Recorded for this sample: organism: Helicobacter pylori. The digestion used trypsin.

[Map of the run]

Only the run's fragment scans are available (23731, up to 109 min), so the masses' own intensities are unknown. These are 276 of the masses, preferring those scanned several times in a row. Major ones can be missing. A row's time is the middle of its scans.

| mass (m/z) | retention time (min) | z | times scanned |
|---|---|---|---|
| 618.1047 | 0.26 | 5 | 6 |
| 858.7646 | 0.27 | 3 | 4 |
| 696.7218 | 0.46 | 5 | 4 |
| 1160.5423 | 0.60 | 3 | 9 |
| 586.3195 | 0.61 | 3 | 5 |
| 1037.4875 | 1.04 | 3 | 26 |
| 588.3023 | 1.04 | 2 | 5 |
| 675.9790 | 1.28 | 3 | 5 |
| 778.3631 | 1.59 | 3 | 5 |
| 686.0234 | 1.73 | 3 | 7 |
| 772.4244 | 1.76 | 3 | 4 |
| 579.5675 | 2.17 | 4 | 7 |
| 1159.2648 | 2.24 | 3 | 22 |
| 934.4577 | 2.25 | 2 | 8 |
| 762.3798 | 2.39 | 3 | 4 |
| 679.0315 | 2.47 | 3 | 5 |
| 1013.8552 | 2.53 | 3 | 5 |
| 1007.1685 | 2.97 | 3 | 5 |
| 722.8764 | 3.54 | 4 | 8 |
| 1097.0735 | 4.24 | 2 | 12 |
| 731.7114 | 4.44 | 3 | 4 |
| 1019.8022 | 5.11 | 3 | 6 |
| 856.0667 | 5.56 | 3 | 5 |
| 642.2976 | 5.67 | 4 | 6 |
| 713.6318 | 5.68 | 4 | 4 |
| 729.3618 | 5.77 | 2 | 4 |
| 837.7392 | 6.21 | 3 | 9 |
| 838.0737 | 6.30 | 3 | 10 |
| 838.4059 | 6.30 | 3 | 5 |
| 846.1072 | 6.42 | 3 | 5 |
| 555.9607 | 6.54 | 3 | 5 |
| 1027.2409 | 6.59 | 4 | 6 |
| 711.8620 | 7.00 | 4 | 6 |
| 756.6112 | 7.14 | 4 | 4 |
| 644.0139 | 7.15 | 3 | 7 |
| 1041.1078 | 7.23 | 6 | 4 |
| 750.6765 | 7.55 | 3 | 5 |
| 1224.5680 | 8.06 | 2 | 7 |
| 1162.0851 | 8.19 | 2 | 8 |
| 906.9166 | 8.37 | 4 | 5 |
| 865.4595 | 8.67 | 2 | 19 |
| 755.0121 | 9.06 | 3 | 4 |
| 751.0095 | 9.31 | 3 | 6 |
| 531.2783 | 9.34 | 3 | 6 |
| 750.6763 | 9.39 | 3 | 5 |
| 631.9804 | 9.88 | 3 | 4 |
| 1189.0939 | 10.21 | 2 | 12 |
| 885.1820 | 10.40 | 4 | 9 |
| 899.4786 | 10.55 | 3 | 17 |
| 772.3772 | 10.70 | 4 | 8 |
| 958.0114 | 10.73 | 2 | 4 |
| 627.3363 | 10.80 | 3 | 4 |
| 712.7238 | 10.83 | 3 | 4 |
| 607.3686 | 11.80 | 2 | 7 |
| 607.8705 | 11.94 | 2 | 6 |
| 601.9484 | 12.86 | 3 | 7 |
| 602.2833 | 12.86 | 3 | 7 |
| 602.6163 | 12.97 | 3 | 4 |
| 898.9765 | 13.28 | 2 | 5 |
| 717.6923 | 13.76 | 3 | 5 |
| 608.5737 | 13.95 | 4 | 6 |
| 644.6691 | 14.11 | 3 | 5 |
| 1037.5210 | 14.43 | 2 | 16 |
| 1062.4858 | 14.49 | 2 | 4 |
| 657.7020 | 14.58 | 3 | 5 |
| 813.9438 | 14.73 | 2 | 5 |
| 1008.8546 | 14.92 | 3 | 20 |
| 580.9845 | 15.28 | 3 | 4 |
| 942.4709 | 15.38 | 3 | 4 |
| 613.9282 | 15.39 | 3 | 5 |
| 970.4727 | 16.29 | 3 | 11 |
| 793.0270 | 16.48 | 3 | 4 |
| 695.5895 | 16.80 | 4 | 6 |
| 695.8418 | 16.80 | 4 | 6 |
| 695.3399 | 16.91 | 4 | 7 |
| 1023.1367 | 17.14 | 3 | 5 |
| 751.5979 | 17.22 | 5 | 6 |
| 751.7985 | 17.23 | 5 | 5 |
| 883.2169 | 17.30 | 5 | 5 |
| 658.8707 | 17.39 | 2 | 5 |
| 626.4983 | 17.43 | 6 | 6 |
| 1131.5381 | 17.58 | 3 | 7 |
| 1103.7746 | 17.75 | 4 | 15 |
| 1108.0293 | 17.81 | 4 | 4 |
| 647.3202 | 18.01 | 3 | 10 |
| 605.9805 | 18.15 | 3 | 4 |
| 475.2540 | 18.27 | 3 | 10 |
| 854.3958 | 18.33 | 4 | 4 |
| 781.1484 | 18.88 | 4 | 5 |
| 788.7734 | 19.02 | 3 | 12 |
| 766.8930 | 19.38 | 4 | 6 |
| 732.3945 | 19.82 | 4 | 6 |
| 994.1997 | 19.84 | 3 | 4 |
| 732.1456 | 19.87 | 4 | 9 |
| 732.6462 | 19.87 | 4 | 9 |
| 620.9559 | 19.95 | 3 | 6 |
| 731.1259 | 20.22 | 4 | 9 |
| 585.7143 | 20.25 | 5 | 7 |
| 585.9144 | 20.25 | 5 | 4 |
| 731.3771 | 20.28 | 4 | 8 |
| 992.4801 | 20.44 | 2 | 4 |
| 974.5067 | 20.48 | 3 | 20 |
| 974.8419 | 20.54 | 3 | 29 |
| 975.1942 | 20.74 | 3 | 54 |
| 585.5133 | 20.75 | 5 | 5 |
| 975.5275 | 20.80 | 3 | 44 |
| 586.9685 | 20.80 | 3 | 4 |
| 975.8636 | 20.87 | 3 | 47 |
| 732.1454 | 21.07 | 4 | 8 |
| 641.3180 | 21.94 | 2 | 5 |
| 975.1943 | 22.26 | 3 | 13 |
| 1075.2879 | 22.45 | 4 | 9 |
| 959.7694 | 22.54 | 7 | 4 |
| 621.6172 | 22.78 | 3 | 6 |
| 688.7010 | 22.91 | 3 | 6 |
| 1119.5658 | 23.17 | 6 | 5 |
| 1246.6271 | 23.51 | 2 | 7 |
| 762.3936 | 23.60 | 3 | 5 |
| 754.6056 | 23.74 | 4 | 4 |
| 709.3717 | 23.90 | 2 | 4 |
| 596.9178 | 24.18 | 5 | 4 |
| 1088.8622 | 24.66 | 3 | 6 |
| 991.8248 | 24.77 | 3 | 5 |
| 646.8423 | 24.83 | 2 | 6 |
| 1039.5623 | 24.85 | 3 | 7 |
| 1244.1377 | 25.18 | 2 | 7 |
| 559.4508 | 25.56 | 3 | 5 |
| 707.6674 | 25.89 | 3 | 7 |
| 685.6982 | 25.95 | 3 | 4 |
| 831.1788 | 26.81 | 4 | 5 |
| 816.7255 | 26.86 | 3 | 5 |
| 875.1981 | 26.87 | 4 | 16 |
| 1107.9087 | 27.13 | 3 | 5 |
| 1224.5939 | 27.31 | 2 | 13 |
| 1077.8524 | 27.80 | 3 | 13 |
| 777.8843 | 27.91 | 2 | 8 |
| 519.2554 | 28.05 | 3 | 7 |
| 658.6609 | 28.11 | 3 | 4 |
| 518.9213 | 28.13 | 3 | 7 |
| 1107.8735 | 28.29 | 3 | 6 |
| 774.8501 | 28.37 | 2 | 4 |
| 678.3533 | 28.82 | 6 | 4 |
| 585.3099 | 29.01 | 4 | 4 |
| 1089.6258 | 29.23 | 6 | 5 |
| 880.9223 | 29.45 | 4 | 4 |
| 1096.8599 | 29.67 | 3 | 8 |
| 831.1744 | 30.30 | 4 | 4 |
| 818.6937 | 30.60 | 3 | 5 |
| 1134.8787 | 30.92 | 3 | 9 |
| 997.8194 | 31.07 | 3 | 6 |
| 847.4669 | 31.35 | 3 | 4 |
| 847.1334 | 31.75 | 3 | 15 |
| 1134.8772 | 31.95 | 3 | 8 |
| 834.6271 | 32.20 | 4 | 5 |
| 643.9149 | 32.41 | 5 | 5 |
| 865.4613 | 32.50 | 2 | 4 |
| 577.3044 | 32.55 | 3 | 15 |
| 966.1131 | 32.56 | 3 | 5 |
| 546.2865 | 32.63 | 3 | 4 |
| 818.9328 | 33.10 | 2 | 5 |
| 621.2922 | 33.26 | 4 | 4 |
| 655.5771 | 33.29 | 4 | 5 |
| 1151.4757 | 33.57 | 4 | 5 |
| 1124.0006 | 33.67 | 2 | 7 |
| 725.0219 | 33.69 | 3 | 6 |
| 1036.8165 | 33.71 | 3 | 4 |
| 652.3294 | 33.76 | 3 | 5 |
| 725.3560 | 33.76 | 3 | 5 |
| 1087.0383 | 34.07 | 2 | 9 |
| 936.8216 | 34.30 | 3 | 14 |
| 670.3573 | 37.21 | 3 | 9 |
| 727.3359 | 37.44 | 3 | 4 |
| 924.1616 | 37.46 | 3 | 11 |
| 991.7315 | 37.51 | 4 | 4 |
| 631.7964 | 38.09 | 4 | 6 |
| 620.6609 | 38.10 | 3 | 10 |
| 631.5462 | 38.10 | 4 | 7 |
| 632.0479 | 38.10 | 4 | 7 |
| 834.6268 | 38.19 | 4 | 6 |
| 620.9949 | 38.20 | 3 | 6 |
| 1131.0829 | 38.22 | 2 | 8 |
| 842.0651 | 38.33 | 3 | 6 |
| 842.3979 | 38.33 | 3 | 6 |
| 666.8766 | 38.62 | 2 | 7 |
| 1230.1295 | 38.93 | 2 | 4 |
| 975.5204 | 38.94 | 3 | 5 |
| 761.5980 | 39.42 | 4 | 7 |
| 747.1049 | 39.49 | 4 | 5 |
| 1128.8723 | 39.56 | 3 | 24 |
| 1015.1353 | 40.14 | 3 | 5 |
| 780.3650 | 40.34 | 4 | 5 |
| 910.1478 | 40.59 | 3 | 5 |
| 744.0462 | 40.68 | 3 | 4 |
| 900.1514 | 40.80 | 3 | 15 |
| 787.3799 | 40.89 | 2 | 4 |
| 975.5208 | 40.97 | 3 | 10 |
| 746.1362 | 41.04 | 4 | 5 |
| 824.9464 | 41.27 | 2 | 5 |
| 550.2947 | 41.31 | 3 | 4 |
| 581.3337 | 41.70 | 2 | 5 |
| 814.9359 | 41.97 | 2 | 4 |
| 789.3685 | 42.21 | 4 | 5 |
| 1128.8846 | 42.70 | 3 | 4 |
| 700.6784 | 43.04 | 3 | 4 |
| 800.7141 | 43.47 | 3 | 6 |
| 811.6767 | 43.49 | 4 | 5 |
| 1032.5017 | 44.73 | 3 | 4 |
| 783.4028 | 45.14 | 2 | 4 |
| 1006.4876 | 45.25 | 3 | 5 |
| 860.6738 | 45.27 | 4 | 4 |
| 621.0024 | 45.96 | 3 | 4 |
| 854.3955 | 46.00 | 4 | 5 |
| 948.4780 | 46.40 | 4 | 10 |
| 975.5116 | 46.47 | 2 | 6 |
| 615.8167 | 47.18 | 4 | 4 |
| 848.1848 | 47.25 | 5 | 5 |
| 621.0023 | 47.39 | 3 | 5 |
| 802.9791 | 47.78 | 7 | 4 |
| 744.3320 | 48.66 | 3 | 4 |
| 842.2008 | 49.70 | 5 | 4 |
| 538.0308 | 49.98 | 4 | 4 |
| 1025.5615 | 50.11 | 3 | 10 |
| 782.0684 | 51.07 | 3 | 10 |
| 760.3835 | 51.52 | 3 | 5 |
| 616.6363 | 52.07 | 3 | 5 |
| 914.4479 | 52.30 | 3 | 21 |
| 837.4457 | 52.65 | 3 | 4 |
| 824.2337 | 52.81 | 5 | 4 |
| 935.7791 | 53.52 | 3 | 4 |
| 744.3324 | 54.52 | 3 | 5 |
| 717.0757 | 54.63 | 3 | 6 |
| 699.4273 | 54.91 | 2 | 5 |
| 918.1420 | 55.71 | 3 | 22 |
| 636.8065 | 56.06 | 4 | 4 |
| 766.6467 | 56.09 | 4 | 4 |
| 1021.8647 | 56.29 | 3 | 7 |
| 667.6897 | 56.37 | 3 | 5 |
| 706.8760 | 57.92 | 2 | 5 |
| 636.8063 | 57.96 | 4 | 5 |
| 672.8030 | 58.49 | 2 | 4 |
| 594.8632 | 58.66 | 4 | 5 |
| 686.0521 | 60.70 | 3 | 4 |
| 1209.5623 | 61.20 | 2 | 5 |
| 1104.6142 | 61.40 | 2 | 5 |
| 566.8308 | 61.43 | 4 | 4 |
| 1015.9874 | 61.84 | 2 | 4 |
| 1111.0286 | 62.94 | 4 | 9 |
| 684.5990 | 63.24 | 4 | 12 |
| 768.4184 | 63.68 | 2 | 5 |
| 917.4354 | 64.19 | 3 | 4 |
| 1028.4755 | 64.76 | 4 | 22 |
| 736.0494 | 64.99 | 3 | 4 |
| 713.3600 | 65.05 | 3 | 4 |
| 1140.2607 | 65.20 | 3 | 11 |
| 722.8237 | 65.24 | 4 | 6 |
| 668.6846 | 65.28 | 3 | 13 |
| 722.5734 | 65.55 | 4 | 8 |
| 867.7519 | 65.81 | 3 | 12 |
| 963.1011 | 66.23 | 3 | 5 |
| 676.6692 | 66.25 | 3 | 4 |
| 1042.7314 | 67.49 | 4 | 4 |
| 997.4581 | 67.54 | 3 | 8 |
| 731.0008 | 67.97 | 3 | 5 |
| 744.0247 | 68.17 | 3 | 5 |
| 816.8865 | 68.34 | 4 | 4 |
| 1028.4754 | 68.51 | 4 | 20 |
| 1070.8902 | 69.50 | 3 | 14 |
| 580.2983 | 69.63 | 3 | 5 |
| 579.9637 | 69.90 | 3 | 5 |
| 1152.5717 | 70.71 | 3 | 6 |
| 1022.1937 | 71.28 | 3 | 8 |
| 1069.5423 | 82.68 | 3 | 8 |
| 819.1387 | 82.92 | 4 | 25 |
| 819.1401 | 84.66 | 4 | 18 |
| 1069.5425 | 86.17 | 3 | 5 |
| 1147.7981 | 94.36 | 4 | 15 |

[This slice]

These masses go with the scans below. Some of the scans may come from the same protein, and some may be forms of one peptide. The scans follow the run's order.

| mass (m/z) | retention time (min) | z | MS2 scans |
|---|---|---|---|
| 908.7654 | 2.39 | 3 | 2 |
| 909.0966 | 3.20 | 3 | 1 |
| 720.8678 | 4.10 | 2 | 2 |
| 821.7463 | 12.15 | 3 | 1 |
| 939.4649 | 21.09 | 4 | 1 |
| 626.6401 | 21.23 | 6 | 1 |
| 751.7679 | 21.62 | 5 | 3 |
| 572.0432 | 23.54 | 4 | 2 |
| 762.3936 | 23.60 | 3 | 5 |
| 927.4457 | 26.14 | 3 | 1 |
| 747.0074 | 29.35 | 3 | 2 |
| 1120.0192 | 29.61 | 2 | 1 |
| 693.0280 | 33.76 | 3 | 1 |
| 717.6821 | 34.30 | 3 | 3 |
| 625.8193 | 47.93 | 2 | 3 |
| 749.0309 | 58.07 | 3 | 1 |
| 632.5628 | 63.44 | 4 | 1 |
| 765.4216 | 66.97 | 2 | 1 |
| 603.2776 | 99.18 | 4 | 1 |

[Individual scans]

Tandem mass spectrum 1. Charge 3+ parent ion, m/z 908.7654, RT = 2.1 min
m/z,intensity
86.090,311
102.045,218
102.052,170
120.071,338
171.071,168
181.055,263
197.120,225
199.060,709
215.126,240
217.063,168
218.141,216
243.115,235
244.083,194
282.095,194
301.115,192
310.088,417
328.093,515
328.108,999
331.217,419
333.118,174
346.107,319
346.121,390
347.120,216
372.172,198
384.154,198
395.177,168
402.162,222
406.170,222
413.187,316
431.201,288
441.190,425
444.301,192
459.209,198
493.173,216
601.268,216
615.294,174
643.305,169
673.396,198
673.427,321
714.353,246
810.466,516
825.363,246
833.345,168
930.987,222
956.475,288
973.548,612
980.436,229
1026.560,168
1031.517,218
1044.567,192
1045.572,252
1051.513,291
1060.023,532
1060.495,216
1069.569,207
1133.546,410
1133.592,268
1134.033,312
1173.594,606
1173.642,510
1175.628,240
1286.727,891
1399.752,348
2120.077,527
Explained peaks: 673.427 [y6] | 973.548 [y8 +YH] | 1044.567 [y9 +A] | 1173.642 [y10 +E] | 1286.727 [y11 +L] | 930.987 [y16++] | 1031.517 [y18++ +SN] | 1060.023 [y19++ +G] | 1133.546 [y20++ +F] | 346.121 [b3 +ESE] | 459.209 [b4 +I] | 1026.560 [y9-H2O] | 1051.513 [y19-NH3++] | 328.108 [b3-H2O] | 441.190 [b4-H2O] | 406.170 [internal-FGSN]
Putative peptide: ESEIFGSNSMNELLEAYHTQILAK
Certainty: high
From: a variant or close relative of Iron-sulfur cluster carrier protein (mrp, O24999)

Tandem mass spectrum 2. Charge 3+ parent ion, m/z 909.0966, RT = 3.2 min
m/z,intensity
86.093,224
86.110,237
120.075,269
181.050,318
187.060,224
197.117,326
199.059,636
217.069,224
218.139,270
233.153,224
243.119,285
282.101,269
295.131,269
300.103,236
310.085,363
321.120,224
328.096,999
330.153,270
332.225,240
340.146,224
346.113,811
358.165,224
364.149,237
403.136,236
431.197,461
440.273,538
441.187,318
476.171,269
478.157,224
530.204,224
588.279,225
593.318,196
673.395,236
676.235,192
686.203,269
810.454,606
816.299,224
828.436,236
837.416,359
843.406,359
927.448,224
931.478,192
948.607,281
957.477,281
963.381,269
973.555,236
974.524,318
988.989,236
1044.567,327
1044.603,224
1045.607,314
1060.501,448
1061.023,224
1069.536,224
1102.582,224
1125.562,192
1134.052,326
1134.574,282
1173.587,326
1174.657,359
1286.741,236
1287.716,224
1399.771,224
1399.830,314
Explained peaks: 973.555 [y8] | 1044.567 [y9 +A] | 1399.771 [y12 +LLE] | 931.478 [y16++] | 1060.501 [y19++ +GSN] | 1134.052 [y20++ +F] | 1125.562 [y20-NH3++] | 441.187 [b4-H2O] | 86.093 [imm(L/I)]
Putative peptide: ESEIFGSNSMN[Deamidated]ELLEAYHTQILAK
Certainty: very low
Alternatives: ESEIFGSN[Deamidated]SMNELLEAYHTQILAK (very low)
The fragments leave the site open.
From: a variant or close relative of Iron-sulfur cluster carrier protein (mrp, O24999), if the peptide is right

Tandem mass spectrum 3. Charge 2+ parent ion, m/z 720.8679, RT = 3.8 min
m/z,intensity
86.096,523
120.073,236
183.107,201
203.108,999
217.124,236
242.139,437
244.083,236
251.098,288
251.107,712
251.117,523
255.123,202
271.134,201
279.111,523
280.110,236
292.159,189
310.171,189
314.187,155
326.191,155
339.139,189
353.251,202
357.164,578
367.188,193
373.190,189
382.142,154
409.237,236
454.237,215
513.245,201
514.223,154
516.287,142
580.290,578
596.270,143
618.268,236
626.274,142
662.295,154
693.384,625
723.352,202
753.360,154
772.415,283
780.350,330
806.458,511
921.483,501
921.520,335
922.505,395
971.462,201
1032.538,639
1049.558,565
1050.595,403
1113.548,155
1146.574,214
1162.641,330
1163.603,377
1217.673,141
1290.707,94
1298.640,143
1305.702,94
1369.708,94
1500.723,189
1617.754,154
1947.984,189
Explained peaks: 310.171 [y2 +YK] | 409.237 [y3 +V] | 693.384 [y6 +LGN] | 806.458 [y7 +L] | 921.520 [y8 +D] | 1049.558 [y9 +Q] | 1162.641 [y10 +I] | 279.111 [b2 +FM] | 1032.538 [b9] | 516.287 [y9-H2O++] | 618.268 [b5-NH3] | 1113.548 [b10-H2O] | 251.117 [a2] | 373.190 [internal-MIQ] | 86.096 [imm(L/I)]
Putative peptide: FMIQDLLGNVYK
Certainty: very high
From: Carbon starvation protein A (HK440_06470, A0AAE7ARA8)

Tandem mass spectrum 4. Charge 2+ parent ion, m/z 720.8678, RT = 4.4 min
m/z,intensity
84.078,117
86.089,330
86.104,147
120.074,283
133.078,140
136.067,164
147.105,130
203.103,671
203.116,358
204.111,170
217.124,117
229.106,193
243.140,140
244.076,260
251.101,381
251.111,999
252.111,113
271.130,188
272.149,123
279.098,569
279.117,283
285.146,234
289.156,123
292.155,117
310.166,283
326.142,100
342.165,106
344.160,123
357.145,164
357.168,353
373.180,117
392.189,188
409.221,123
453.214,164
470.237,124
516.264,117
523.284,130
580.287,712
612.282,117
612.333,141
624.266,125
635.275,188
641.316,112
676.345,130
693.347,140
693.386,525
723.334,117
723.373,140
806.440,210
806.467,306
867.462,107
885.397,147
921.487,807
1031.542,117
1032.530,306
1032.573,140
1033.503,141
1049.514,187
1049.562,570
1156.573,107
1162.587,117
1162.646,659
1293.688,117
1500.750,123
The same precursor as scan 3. Shared peaks include that scan's b2, b9, y6, y7, y9 and y10.
Explained peaks: 523.284 [y4] | 693.386 [y6 +LG] | 806.467 [y7 +L] | 921.487 [y8 +D] | 1049.562 [y9 +Q] | 1162.646 [y10 +I] | 1293.688 [y11 +M] | 279.117 [b2 +FM] | 635.275 [b5 +IQD] | 1032.530 [b9] | 1031.542 [y9-H2O]
Putative peptide: FMIQDLLGNVYK
Certainty: very high
From: Carbon starvation protein A (HK440_06470, A0AAE7ARA8)

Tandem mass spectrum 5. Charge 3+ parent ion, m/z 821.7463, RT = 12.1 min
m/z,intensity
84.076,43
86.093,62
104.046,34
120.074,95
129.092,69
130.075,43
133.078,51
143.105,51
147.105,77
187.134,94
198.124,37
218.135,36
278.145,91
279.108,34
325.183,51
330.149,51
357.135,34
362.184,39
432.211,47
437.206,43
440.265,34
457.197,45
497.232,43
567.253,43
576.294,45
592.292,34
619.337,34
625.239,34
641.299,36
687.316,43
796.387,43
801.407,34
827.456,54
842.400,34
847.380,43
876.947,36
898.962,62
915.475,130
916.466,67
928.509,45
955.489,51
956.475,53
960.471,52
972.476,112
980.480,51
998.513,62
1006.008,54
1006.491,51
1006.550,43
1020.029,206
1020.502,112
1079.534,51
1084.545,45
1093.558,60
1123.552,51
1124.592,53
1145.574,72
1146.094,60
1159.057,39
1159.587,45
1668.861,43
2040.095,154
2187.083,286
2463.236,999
Explained peaks: 796.387 [y6] | 827.456 [b7] | 898.962 [b15++] | 955.489 [b16++ +I] | 1020.029 [b17++ +E] | 1093.558 [b18++ +F] | 1159.057 [b19++ +M] | 1084.545 [b18-H2O++] | 2463.236 [p]
Putative peptide: TIDLLRDELNQAREEIEFMK
Certainty: low
Alternatives: TIDILRDELNQAREEIEFMK (very low)
Mass alone cannot separate the I and L versions.
From: DUF3972 domain-containing protein (C2842_02095, A0AAC8SAL3)

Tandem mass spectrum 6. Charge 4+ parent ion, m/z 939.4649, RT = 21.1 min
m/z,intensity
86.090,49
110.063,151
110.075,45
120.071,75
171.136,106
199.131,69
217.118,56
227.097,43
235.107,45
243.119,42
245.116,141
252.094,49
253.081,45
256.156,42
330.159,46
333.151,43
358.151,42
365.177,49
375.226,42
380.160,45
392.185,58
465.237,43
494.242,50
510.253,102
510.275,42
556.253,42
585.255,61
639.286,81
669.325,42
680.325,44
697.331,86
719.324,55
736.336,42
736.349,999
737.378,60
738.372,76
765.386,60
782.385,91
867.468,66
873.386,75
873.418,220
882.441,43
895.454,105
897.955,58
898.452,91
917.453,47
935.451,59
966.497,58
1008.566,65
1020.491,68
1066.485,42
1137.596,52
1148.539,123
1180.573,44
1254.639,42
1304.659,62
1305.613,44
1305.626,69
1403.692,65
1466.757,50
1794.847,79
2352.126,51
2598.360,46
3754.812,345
Explained peaks: 510.275 [y4] | 736.349 [y6 +PE] | 873.418 [y7 +H] | 1020.491 [y8 +F] | 1148.539 [y9 +Q] | 1304.659 [y11 +GV] | 1403.692 [y12 +V] | 897.955 [y15++ +PFF] | 966.497 [y16++ +H] | 1466.757 [b14] | 2352.126 [b21] | 1254.639 [b23++ +VG] | 719.324 [y6-NH3] | 898.452 [y15++ iso1]
Putative peptide: VVGFGSNHLIEAIELEDHPFFVGVQFHPEFTSR
Certainty: high
From: CTP synthase (pyrG, O25116)

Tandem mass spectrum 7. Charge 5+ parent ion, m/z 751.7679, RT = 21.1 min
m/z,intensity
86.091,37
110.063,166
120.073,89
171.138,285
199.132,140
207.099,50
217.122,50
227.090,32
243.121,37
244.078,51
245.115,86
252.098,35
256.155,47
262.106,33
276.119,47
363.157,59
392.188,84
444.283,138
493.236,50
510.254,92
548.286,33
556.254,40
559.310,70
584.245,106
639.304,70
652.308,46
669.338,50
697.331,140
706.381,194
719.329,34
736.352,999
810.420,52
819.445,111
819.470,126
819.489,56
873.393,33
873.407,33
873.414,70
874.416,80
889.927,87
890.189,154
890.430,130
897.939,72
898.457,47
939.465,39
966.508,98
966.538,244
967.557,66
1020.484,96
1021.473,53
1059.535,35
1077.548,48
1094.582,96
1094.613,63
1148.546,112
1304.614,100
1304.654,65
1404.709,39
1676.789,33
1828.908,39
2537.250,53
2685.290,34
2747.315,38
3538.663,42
The same neutral mass as scan 6, at another charge and at about the same time. The peaks in common include that scan's y6, y7, y8, y9, y11 and y15++.
Explained peaks: 510.254 [y4] | 639.304 [y5 +E] | 736.352 [y6 +P] | 873.414 [y7 +H] | 1020.484 [y8 +F] | 1148.546 [y9 +Q] | 1304.654 [y11 +GV] | 897.939 [y15++] | 1676.789 [y29++] | 493.236 [y4-NH3] | 719.329 [y6-NH3] | 3538.663 [y31-H2O] | 939.465 [p++++] | 548.286 [internal-PFFVG]
Putative peptide: VVGFGSNHLIEAIELEDHPFFVGVQFHPEFTSR
Certainty: low
From: CTP synthase (pyrG, O25116), if the peptide is right

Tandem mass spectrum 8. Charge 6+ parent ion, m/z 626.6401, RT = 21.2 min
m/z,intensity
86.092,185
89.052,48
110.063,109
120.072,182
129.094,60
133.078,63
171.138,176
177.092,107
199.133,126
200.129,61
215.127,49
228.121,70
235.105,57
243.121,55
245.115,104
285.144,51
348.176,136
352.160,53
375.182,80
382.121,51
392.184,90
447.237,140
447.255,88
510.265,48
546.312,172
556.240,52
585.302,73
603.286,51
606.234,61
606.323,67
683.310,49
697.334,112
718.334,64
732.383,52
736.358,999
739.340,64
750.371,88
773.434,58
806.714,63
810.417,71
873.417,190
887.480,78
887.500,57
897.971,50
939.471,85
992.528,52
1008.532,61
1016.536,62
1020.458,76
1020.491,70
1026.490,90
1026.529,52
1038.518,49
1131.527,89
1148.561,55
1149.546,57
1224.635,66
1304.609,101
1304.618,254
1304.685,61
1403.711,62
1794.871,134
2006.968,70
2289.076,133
Same neutral mass as scan 6, at another charge and at about the same time. The peaks in common include that scan's y4, y6, y7, y8, y9 and y12.
Explained peaks: 510.265 [y4] | 736.358 [y6 +PE] | 873.417 [y7 +H] | 1020.491 [y8 +F] | 1148.561 [y9 +Q] | 1304.618 [y11 +GV] | 1403.711 [y12 +V] | 1794.871 [y15 +PFF] | 2289.076 [y19] | 806.714 [y20+++ +E] | 1224.635 [b12] | 718.334 [y6-H2O] | 1131.527 [y9-NH3] | 447.237 [b9-H2O++] | 939.471 [p++++]
Putative peptide: VVGFGSNHLIEAIELEDHPFFVGVQFHPEFTSR
Certainty: high
From: CTP synthase (pyrG, O25116)

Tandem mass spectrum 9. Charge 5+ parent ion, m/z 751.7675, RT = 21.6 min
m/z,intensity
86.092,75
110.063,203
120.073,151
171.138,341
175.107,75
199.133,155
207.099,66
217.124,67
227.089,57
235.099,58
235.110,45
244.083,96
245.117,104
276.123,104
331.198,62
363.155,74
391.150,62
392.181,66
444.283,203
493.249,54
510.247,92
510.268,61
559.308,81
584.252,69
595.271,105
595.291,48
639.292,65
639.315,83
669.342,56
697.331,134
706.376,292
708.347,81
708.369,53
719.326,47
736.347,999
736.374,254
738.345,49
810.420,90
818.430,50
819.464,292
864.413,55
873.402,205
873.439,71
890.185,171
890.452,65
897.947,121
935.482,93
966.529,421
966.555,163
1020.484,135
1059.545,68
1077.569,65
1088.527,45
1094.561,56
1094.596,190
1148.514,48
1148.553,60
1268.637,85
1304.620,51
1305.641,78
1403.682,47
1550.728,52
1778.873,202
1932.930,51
The same neutral mass as scan 8, at another charge and at about the same time. Recurring here: that scan's y4, y6, y8, y9, y11 and y12.
Explained peaks: 510.268 [y4] | 639.315 [y5 +E] | 736.374 [y6 +P] | 873.439 [y7 +H] | 1020.484 [y8 +F] | 1148.553 [y9 +Q] | 1304.620 [y11 +GV] | 1403.682 [y12 +V] | 897.947 [y15++ +PFF] | 1088.527 [y18++ +EDH] | 1778.873 [y31++] | 493.249 [y4-NH3] | 719.326 [y6-NH3]
Putative peptide: VVGFGSNHLIEAIELEDHPFFVGVQFHPEFTSR
Certainty: high
From: CTP synthase (pyrG, O25116)

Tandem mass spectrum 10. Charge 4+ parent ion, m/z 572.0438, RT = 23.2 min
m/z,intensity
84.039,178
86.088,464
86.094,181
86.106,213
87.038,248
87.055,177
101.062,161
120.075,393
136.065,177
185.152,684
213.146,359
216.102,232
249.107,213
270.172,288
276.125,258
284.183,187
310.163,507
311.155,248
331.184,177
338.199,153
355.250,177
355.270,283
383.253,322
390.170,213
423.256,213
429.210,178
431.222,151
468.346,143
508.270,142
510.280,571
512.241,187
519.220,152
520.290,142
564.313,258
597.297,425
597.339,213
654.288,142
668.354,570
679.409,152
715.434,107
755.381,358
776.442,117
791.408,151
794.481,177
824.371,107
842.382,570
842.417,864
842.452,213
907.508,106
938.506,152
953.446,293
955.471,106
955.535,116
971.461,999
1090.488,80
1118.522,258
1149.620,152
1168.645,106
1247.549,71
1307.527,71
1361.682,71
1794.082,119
Explained peaks: 423.256 [y3 +LYK] | 510.280 [y4 +S] | 668.354 [y6 +AS] | 755.381 [y7 +S] | 842.417 [y8 +S] | 971.461 [y9 +E] | 1118.522 [y10 +F] | 953.446 [y9-H2O] | 86.094 [imm(L/I)] | 87.055 [imm(N)]
Putative peptide: TINIINTVLGQFESSASSLYK
Certainty: high
From: a variant or close relative of Hop family outer membrane protein HopF (hopF, A0A7K1NYD2)

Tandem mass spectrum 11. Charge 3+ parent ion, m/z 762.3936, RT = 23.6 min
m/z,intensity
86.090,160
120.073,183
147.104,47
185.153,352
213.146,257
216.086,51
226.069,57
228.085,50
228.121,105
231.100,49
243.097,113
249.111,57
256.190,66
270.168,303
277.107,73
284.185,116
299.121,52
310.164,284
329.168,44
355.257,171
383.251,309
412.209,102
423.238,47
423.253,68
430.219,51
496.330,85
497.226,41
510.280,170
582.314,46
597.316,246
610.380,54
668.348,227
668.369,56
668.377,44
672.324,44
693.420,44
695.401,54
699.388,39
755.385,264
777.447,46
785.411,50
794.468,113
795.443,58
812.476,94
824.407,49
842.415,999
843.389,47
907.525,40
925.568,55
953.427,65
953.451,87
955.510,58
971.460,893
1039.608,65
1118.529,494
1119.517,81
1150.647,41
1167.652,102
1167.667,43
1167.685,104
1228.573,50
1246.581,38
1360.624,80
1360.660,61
The same neutral mass as scan 10, at another charge and at about the same time. Recurring here: that scan's y3, y4, y6, y7, y8, y9 and y10.
Explained peaks: 423.253 [y3 +LYK] | 510.280 [y4 +S] | 597.316 [y5 +S] | 668.348 [y6 +A] | 755.385 [y7 +S] | 842.415 [y8 +S] | 971.460 [y9 +E] | 1118.529 [y10 +F] | 1246.581 [y11 +Q] | 1039.608 [b10] | 1167.667 [b11 +Q] | 824.407 [y8-H2O] | 953.451 [y9-H2O] | 1228.573 [y11-H2O] | 1150.647 [b11-NH3]
Putative peptide: TINIINTVLGQFESSASSLYK
Certainty: high
From: a variant or close relative of Hop family outer membrane protein HopF (hopF, A0A7K1NYD2)

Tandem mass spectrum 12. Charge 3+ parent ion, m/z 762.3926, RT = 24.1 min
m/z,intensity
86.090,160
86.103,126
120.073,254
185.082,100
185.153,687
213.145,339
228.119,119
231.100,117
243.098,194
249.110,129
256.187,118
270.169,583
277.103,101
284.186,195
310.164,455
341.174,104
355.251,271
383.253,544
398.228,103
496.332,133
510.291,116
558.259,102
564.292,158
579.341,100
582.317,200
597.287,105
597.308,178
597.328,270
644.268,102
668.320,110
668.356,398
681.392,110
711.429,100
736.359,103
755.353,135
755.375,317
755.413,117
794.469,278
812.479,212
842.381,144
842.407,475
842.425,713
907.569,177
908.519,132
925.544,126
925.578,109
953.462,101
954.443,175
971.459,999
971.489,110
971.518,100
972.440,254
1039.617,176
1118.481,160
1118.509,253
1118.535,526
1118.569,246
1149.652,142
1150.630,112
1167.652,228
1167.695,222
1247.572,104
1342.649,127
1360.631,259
The same precursor as scan 11. The peaks in common include scan 11's b10, b11, y4, y5, y6, y8, y9 and y10.
Explained peaks: 510.291 [y4] | 597.328 [y5 +S] | 668.356 [y6 +A] | 842.425 [y8 +SS] | 971.459 [y9 +E] | 1118.535 [y10 +F] | 1039.617 [b10] | 1167.652 [b11 +Q] | 953.462 [y9-H2O] | 954.443 [y9-NH3] | 1149.652 [b11-H2O] | 1150.630 [b11-NH3]
Putative peptide: TINIINTVLGQFESSASSLYK
Certainty: high
From: a variant or close relative of Hop family outer membrane protein HopF (hopF, A0A7K1NYD2)

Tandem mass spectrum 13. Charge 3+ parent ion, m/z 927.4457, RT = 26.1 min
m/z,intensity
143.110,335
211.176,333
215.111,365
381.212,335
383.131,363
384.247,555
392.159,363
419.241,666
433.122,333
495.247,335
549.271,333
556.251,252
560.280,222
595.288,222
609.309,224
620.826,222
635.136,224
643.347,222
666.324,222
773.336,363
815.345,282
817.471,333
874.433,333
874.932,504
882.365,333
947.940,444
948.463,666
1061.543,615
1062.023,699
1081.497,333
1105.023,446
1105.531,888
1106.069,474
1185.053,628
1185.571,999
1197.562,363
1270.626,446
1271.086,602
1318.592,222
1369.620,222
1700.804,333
Explained peaks: 419.241 [y3 +MLR] | 817.471 [y6 +RIE] | 1061.543 [y8 +ED] | 874.433 [y14++] | 1105.023 [y19++] | 1185.053 [y20++ +C[Carbamidomethyl]] | 643.347 [y5-H2O] | 874.932 [y14++ iso1] | 1105.531 [y19++ iso1]
Putative peptide: AGLGLC[Carbamidomethyl]SGGIFGLNESWEDRIEMLR
Certainty: high
From: Biotin synthase (bioB, O25956)

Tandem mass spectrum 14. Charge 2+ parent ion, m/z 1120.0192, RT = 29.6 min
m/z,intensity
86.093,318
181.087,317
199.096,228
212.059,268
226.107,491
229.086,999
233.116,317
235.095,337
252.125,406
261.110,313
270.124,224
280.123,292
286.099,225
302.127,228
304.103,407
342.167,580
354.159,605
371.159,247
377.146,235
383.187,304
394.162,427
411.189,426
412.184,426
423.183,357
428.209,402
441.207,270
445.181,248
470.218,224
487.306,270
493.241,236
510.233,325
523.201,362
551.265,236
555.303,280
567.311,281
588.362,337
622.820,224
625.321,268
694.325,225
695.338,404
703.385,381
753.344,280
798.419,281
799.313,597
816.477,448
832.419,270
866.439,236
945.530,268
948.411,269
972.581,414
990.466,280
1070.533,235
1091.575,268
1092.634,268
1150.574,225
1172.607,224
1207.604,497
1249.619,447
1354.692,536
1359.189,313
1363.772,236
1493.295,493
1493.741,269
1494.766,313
Explained peaks: 588.362 [y5] | 703.385 [y6 +D] | 816.477 [y7 +I] | 945.530 [y8 +E] | 1207.604 [y10 +DF] | 1354.692 [y11 +F] | 286.099 [b3-H2O] | 86.093 [imm(L/I)]
Putative peptide: TSDFSSPYFDFEIDTNLLK
Certainty: high
From: Anaphase-promoting protein (F7218_03060, A0A7K1NZI2)

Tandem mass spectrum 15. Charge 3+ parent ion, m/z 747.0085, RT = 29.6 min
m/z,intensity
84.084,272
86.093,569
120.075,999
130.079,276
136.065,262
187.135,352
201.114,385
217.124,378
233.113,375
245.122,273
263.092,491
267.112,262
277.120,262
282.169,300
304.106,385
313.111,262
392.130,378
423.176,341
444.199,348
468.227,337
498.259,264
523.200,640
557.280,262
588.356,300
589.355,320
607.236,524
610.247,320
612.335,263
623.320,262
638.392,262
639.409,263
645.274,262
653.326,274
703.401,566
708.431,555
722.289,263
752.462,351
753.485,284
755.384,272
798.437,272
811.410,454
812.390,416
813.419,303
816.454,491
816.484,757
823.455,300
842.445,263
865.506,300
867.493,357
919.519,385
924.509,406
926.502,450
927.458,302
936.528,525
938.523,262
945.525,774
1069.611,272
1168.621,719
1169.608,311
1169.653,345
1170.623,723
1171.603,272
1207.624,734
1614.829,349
The same neutral mass as scan 14, in a different charge state and at about the same time. Recurring here: scan 14's y6, y7, y8 and y10.
Explained peaks: 703.401 [y6] | 816.484 [y7 +I] | 945.525 [y8 +E] | 1207.624 [y10 +DF] | 607.236 [b6-H2O]
Putative peptide: TSDFSSPYFDFEIDTNLLK
Certainty: high
From: Anaphase-promoting protein (F7218_03060, A0A7K1NZI2)

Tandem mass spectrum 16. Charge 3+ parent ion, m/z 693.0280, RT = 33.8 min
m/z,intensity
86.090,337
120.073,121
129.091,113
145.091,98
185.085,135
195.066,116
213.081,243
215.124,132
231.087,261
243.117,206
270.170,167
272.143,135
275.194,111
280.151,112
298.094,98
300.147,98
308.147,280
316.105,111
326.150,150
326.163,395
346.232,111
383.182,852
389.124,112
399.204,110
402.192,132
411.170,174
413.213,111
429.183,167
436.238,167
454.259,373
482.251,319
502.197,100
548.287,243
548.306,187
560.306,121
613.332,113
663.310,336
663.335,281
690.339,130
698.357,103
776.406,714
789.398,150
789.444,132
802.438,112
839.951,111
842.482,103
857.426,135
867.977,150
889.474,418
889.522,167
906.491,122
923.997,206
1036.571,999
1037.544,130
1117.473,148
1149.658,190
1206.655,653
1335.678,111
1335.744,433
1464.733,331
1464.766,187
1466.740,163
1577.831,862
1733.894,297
Explained peaks: 548.306 [y5] | 663.335 [y6 +D] | 776.406 [y7 +L] | 1036.571 [y9 +FL] | 1149.658 [y10 +L] | 1464.766 [y13 +EEG] | 1577.831 [y14 +I]
Putative peptide: ETLGVIEEGLFLLDSDAKK
Certainty: very high
From: a variant or close relative of Anaphase-promoting protein (F7218_03060, A0A7K1NZI2)

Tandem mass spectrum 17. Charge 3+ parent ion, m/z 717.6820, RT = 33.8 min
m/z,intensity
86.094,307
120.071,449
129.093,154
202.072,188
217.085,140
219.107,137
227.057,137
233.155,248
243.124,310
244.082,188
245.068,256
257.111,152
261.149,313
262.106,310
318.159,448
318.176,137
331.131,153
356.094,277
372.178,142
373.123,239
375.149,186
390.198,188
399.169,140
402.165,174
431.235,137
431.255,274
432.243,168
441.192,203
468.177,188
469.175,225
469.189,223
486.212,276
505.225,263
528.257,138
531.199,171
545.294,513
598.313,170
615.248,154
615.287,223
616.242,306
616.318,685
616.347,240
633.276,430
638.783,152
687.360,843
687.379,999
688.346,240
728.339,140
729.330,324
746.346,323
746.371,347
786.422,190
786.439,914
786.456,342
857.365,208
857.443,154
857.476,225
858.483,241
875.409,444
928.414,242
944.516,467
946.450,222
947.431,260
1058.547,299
Explained peaks: 261.149 [y2 +NK] | 318.176 [y3 +G] | 431.255 [y4 +I] | 545.294 [y5 +N] | 616.347 [y6 +A] | 687.379 [y7 +A] | 786.439 [y8 +V] | 857.476 [y9 +A] | 944.516 [y10 +S] | 1058.547 [y11 +N] | 486.212 [b4] | 633.276 [b5 +F] | 746.371 [b6 +L] | 875.409 [b7 +E] | 946.450 [b8 +A] | 469.189 [b4-NH3] | 615.287 [b5-H2O] | 729.330 [b6-NH3] | 390.198 [internal-ELF] | 505.225 [internal-DELF] | 86.094 [imm(L/I)] | 858.483 [y9 iso1]
Putative peptide: QDELFLEAFNSAVAANIGNK
Certainty: moderate

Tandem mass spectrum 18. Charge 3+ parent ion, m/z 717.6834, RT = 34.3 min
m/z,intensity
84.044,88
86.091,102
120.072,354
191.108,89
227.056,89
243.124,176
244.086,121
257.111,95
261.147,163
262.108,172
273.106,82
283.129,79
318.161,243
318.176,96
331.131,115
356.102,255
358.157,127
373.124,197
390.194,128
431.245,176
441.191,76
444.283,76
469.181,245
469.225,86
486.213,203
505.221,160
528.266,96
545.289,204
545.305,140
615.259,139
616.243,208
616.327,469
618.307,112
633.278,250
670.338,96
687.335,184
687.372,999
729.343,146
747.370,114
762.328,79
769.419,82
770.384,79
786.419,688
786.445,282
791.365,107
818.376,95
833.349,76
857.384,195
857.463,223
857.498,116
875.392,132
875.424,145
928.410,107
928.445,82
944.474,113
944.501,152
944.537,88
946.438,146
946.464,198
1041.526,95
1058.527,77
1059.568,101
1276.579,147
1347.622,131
Explained peaks: 318.176 [y3 +GNK] | 545.305 [y5 +NI] | 687.372 [y7 +AA] | 786.445 [y8 +V] | 857.498 [y9 +A] | 944.501 [y10 +S] | 486.213 [b4] | 633.278 [b5 +F] | 875.424 [b7 +LE] | 946.464 [b8 +A] | 769.419 [y8-NH3] | 1041.526 [y11-NH3] | 356.102 [b3-NH3] | 729.343 [b6-NH3] | 928.445 [b8-H2O] | 1276.579 [b11-H2O] | 1347.622 [b12-H2O] | 358.157 [internal-DEL] | 84.044 [imm(E-H2O)]
Putative peptide: QDELFLEAFNSAVAANIGNK
Certainty: moderate

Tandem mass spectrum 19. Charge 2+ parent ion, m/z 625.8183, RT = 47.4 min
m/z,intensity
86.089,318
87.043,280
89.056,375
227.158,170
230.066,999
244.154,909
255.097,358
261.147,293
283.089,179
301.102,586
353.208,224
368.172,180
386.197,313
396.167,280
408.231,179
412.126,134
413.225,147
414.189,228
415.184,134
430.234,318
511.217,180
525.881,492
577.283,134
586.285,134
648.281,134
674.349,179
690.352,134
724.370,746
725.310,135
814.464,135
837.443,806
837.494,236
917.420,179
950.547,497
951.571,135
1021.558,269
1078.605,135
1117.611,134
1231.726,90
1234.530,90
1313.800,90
Explained peaks: no assignments
Putative peptide: no confident match

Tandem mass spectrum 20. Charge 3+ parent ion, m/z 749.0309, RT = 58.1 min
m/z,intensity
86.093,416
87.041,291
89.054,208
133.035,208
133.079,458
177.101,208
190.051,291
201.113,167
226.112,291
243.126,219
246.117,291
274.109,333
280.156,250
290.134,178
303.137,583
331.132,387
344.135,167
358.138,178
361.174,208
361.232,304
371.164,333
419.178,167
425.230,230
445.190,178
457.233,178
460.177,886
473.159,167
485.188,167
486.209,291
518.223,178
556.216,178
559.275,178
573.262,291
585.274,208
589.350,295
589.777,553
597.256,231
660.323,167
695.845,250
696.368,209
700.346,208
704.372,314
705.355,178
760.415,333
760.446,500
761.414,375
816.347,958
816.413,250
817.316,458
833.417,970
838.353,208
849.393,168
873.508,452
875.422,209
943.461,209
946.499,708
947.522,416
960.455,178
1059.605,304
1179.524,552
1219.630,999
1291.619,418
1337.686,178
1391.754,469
Explained peaks: 589.350 [y5] | 704.372 [y6 +D] | 833.417 [y7 +E] | 946.499 [y8 +L] | 1059.605 [y9 +I] | 1219.630 [y10 +C[Carbamidomethyl]] | 460.177 [b3 +[Carbamidomethyl]-C[Carbamidomethyl]IE] | 573.262 [b4 +L] | 816.347 [b6 +NE] | 445.190 [internal-DDIT] | 86.093 [imm(L/I)]
Putative peptide: [Carbamidomethyl]-C[Carbamidomethyl]IELNEPIC[Carbamidomethyl]ILEDDITLK
Certainty: moderate
Alternatives: C[Carbamidomethyl]IE[Carbamidomethyl]LNEPIC[Carbamidomethyl]ILEDDITLK (very low)
The fragments leave the site open.
From: Lipooligosaccharide 5G8 epitope biosynthesis-associated protein (Lex2B) (BIZ48_03705, A0A1Q9J9I2), if the peptide is right

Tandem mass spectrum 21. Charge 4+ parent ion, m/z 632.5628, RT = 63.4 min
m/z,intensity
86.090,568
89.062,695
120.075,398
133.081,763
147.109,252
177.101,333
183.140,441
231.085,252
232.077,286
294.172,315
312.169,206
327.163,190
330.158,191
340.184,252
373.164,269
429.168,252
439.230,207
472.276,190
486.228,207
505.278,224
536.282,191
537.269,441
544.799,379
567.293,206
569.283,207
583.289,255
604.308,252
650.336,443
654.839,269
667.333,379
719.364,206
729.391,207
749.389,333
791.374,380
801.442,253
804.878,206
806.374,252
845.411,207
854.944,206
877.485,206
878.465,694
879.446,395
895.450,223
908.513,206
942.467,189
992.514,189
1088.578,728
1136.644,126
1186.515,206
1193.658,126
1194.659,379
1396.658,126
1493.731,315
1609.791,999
Explained peaks: 908.513 [y7] | 1136.644 [y9 +LD] | 1193.658 [y10 +G] | 654.839 [y11++ +D] | 719.364 [y12++ +E] | 1609.791 [y14 +DG] | 537.269 [y14+++] | 854.944 [y15++ +V]
Putative peptide: LGFSITEAVDGEDGLDKLEMLFK
Certainty: high
From: Chemotaxis protein CheV3 (cheV3, O25154) (or a close relative)

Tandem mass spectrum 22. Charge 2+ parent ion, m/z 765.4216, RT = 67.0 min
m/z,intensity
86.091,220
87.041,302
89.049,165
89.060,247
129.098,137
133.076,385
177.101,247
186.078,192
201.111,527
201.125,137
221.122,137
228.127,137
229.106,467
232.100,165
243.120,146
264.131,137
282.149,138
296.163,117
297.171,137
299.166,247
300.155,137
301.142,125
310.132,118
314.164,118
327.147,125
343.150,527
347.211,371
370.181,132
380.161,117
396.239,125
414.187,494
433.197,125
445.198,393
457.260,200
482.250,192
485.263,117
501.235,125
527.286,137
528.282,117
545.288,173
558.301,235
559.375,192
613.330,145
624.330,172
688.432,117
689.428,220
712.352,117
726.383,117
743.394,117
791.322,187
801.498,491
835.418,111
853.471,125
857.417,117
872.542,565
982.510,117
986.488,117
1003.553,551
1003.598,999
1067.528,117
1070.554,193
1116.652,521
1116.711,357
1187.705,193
Explained peaks: 559.375 [y5] | 688.432 [y6 +E] | 801.498 [y7 +L] | 872.542 [y8 +A] | 1003.598 [y9 +M] | 1116.652 [y10 +L] | 1187.705 [y11 +A] | 527.286 [b5] | 1067.528 [b10-NH3] | 201.125 [a2]
Putative peptide: DLNALMALELVSLK
Certainty: very high
From: Anaphase-promoting protein (F7218_03060, A0A7K1NZI2)

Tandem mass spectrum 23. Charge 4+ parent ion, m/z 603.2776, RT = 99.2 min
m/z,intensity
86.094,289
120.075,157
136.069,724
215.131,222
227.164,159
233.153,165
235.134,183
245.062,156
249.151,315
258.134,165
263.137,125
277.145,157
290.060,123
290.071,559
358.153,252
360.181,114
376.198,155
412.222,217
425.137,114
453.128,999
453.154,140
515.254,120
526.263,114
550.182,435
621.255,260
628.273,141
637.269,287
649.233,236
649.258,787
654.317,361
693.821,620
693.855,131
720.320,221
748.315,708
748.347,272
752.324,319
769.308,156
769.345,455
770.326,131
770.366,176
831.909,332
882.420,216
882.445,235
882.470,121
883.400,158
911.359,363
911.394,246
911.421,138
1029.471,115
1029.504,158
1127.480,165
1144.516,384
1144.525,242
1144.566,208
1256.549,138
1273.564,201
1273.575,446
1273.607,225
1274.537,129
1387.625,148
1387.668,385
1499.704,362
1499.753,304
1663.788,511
Explained peaks: 769.345 [y6] | 882.445 [y7 +I] | 1029.504 [y8 +F] | 515.254 [y8++] | 1144.525 [y9 +D] | 1273.575 [y10 +E] | 1499.753 [y12 +LI] | 831.909 [y13++ +Y] | 649.258 [b5] | 748.347 [b6 +V] | 911.394 [b7 +Y] | 752.324 [y6-NH3] | 1256.549 [y10-NH3] | 883.400 [a7] | 86.094 [imm(L/I)]
Putative peptide: C[Carbamidomethyl]EYPVVYLIEDFIDQNHQK
Certainty: high
From: a variant or close relative of CTP synthase (pyrG, O25116)

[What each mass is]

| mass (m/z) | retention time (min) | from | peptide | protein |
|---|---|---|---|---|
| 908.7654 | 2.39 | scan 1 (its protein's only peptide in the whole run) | ESEIFGSNSMNELLEAYHTQILAK | a variant or close relative of mrp (rests on one peptide) |
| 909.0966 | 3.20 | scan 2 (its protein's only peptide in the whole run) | ESEIFGSNSMN[Deamidated]ELLEAYHTQILAK (only a guess) | a variant or close relative of mrp, if the peptide is right (rests on one peptide) |
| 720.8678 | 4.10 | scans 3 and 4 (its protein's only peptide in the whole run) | FMIQDLLGNVYK | Carbon starvation protein A (A0AAE7ARA8) (rests on one peptide) |
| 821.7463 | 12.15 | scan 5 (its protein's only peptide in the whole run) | TIDLLRDELNQAREEIEFMK (I or L uncertain) | DUF3972 domain-containing protein (A0AAC8SAL3) (rests on one peptide) |
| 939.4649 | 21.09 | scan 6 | VVGFGSNHLIEAIELEDHPFFVGVQFHPEFTSR | pyrG |
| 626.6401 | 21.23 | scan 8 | VVGFGSNHLIEAIELEDHPFFVGVQFHPEFTSR | pyrG |
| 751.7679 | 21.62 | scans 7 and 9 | VVGFGSNHLIEAIELEDHPFFVGVQFHPEFTSR | pyrG |
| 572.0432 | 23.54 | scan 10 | TINIINTVLGQFESSASSLYK | a variant or close relative of hopF |
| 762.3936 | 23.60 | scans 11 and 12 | TINIINTVLGQFESSASSLYK | a variant or close relative of hopF |
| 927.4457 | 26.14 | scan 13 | AGLGLC[Carbamidomethyl]SGGIFGLNESWEDRIEMLR | bioB |
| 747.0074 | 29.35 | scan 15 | TSDFSSPYFDFEIDTNLLK | Anaphase-promoting protein (A0A7K1NZI2) |
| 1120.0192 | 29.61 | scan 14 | TSDFSSPYFDFEIDTNLLK | Anaphase-promoting protein (A0A7K1NZI2) |
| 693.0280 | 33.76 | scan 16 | ETLGVIEEGLFLLDSDAKK | a variant or close relative of Anaphase-promoting protein (A0A7K1NZI2) |
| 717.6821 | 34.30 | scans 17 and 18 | QDELFLEAFNSAVAANIGNK (uncertain) | - |
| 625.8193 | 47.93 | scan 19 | unlabelled | - |
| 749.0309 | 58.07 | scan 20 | [Carbamidomethyl]-C[Carbamidomethyl]IELNEPIC[Carbamidomethyl]ILEDDITLK (uncertain) | Lipooligosaccharide 5G8 epitope biosynthesis-associated protein (Lex2B) (A0A1Q9J9I2), if the peptide is right |
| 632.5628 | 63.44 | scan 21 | LGFSITEAVDGEDGLDKLEMLFK | cheV3 (or a close relative) |
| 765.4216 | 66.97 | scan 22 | DLNALMALELVSLK | Anaphase-promoting protein (A0A7K1NZI2) |
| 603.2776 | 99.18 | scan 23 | C[Carbamidomethyl]EYPVVYLIEDFIDQNHQK | a variant or close relative of pyrG |

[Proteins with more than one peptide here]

- Scans 6, 8, 9 and 23: 2 peptides of CTP synthase (pyrG, O25116) or of its close relatives. Scan 7 may belong here too.
- Scans 14, 15, 16 and 22: 3 peptides of Anaphase-promoting protein (F7218_03060, A0A7K1NZI2) or of its close relatives.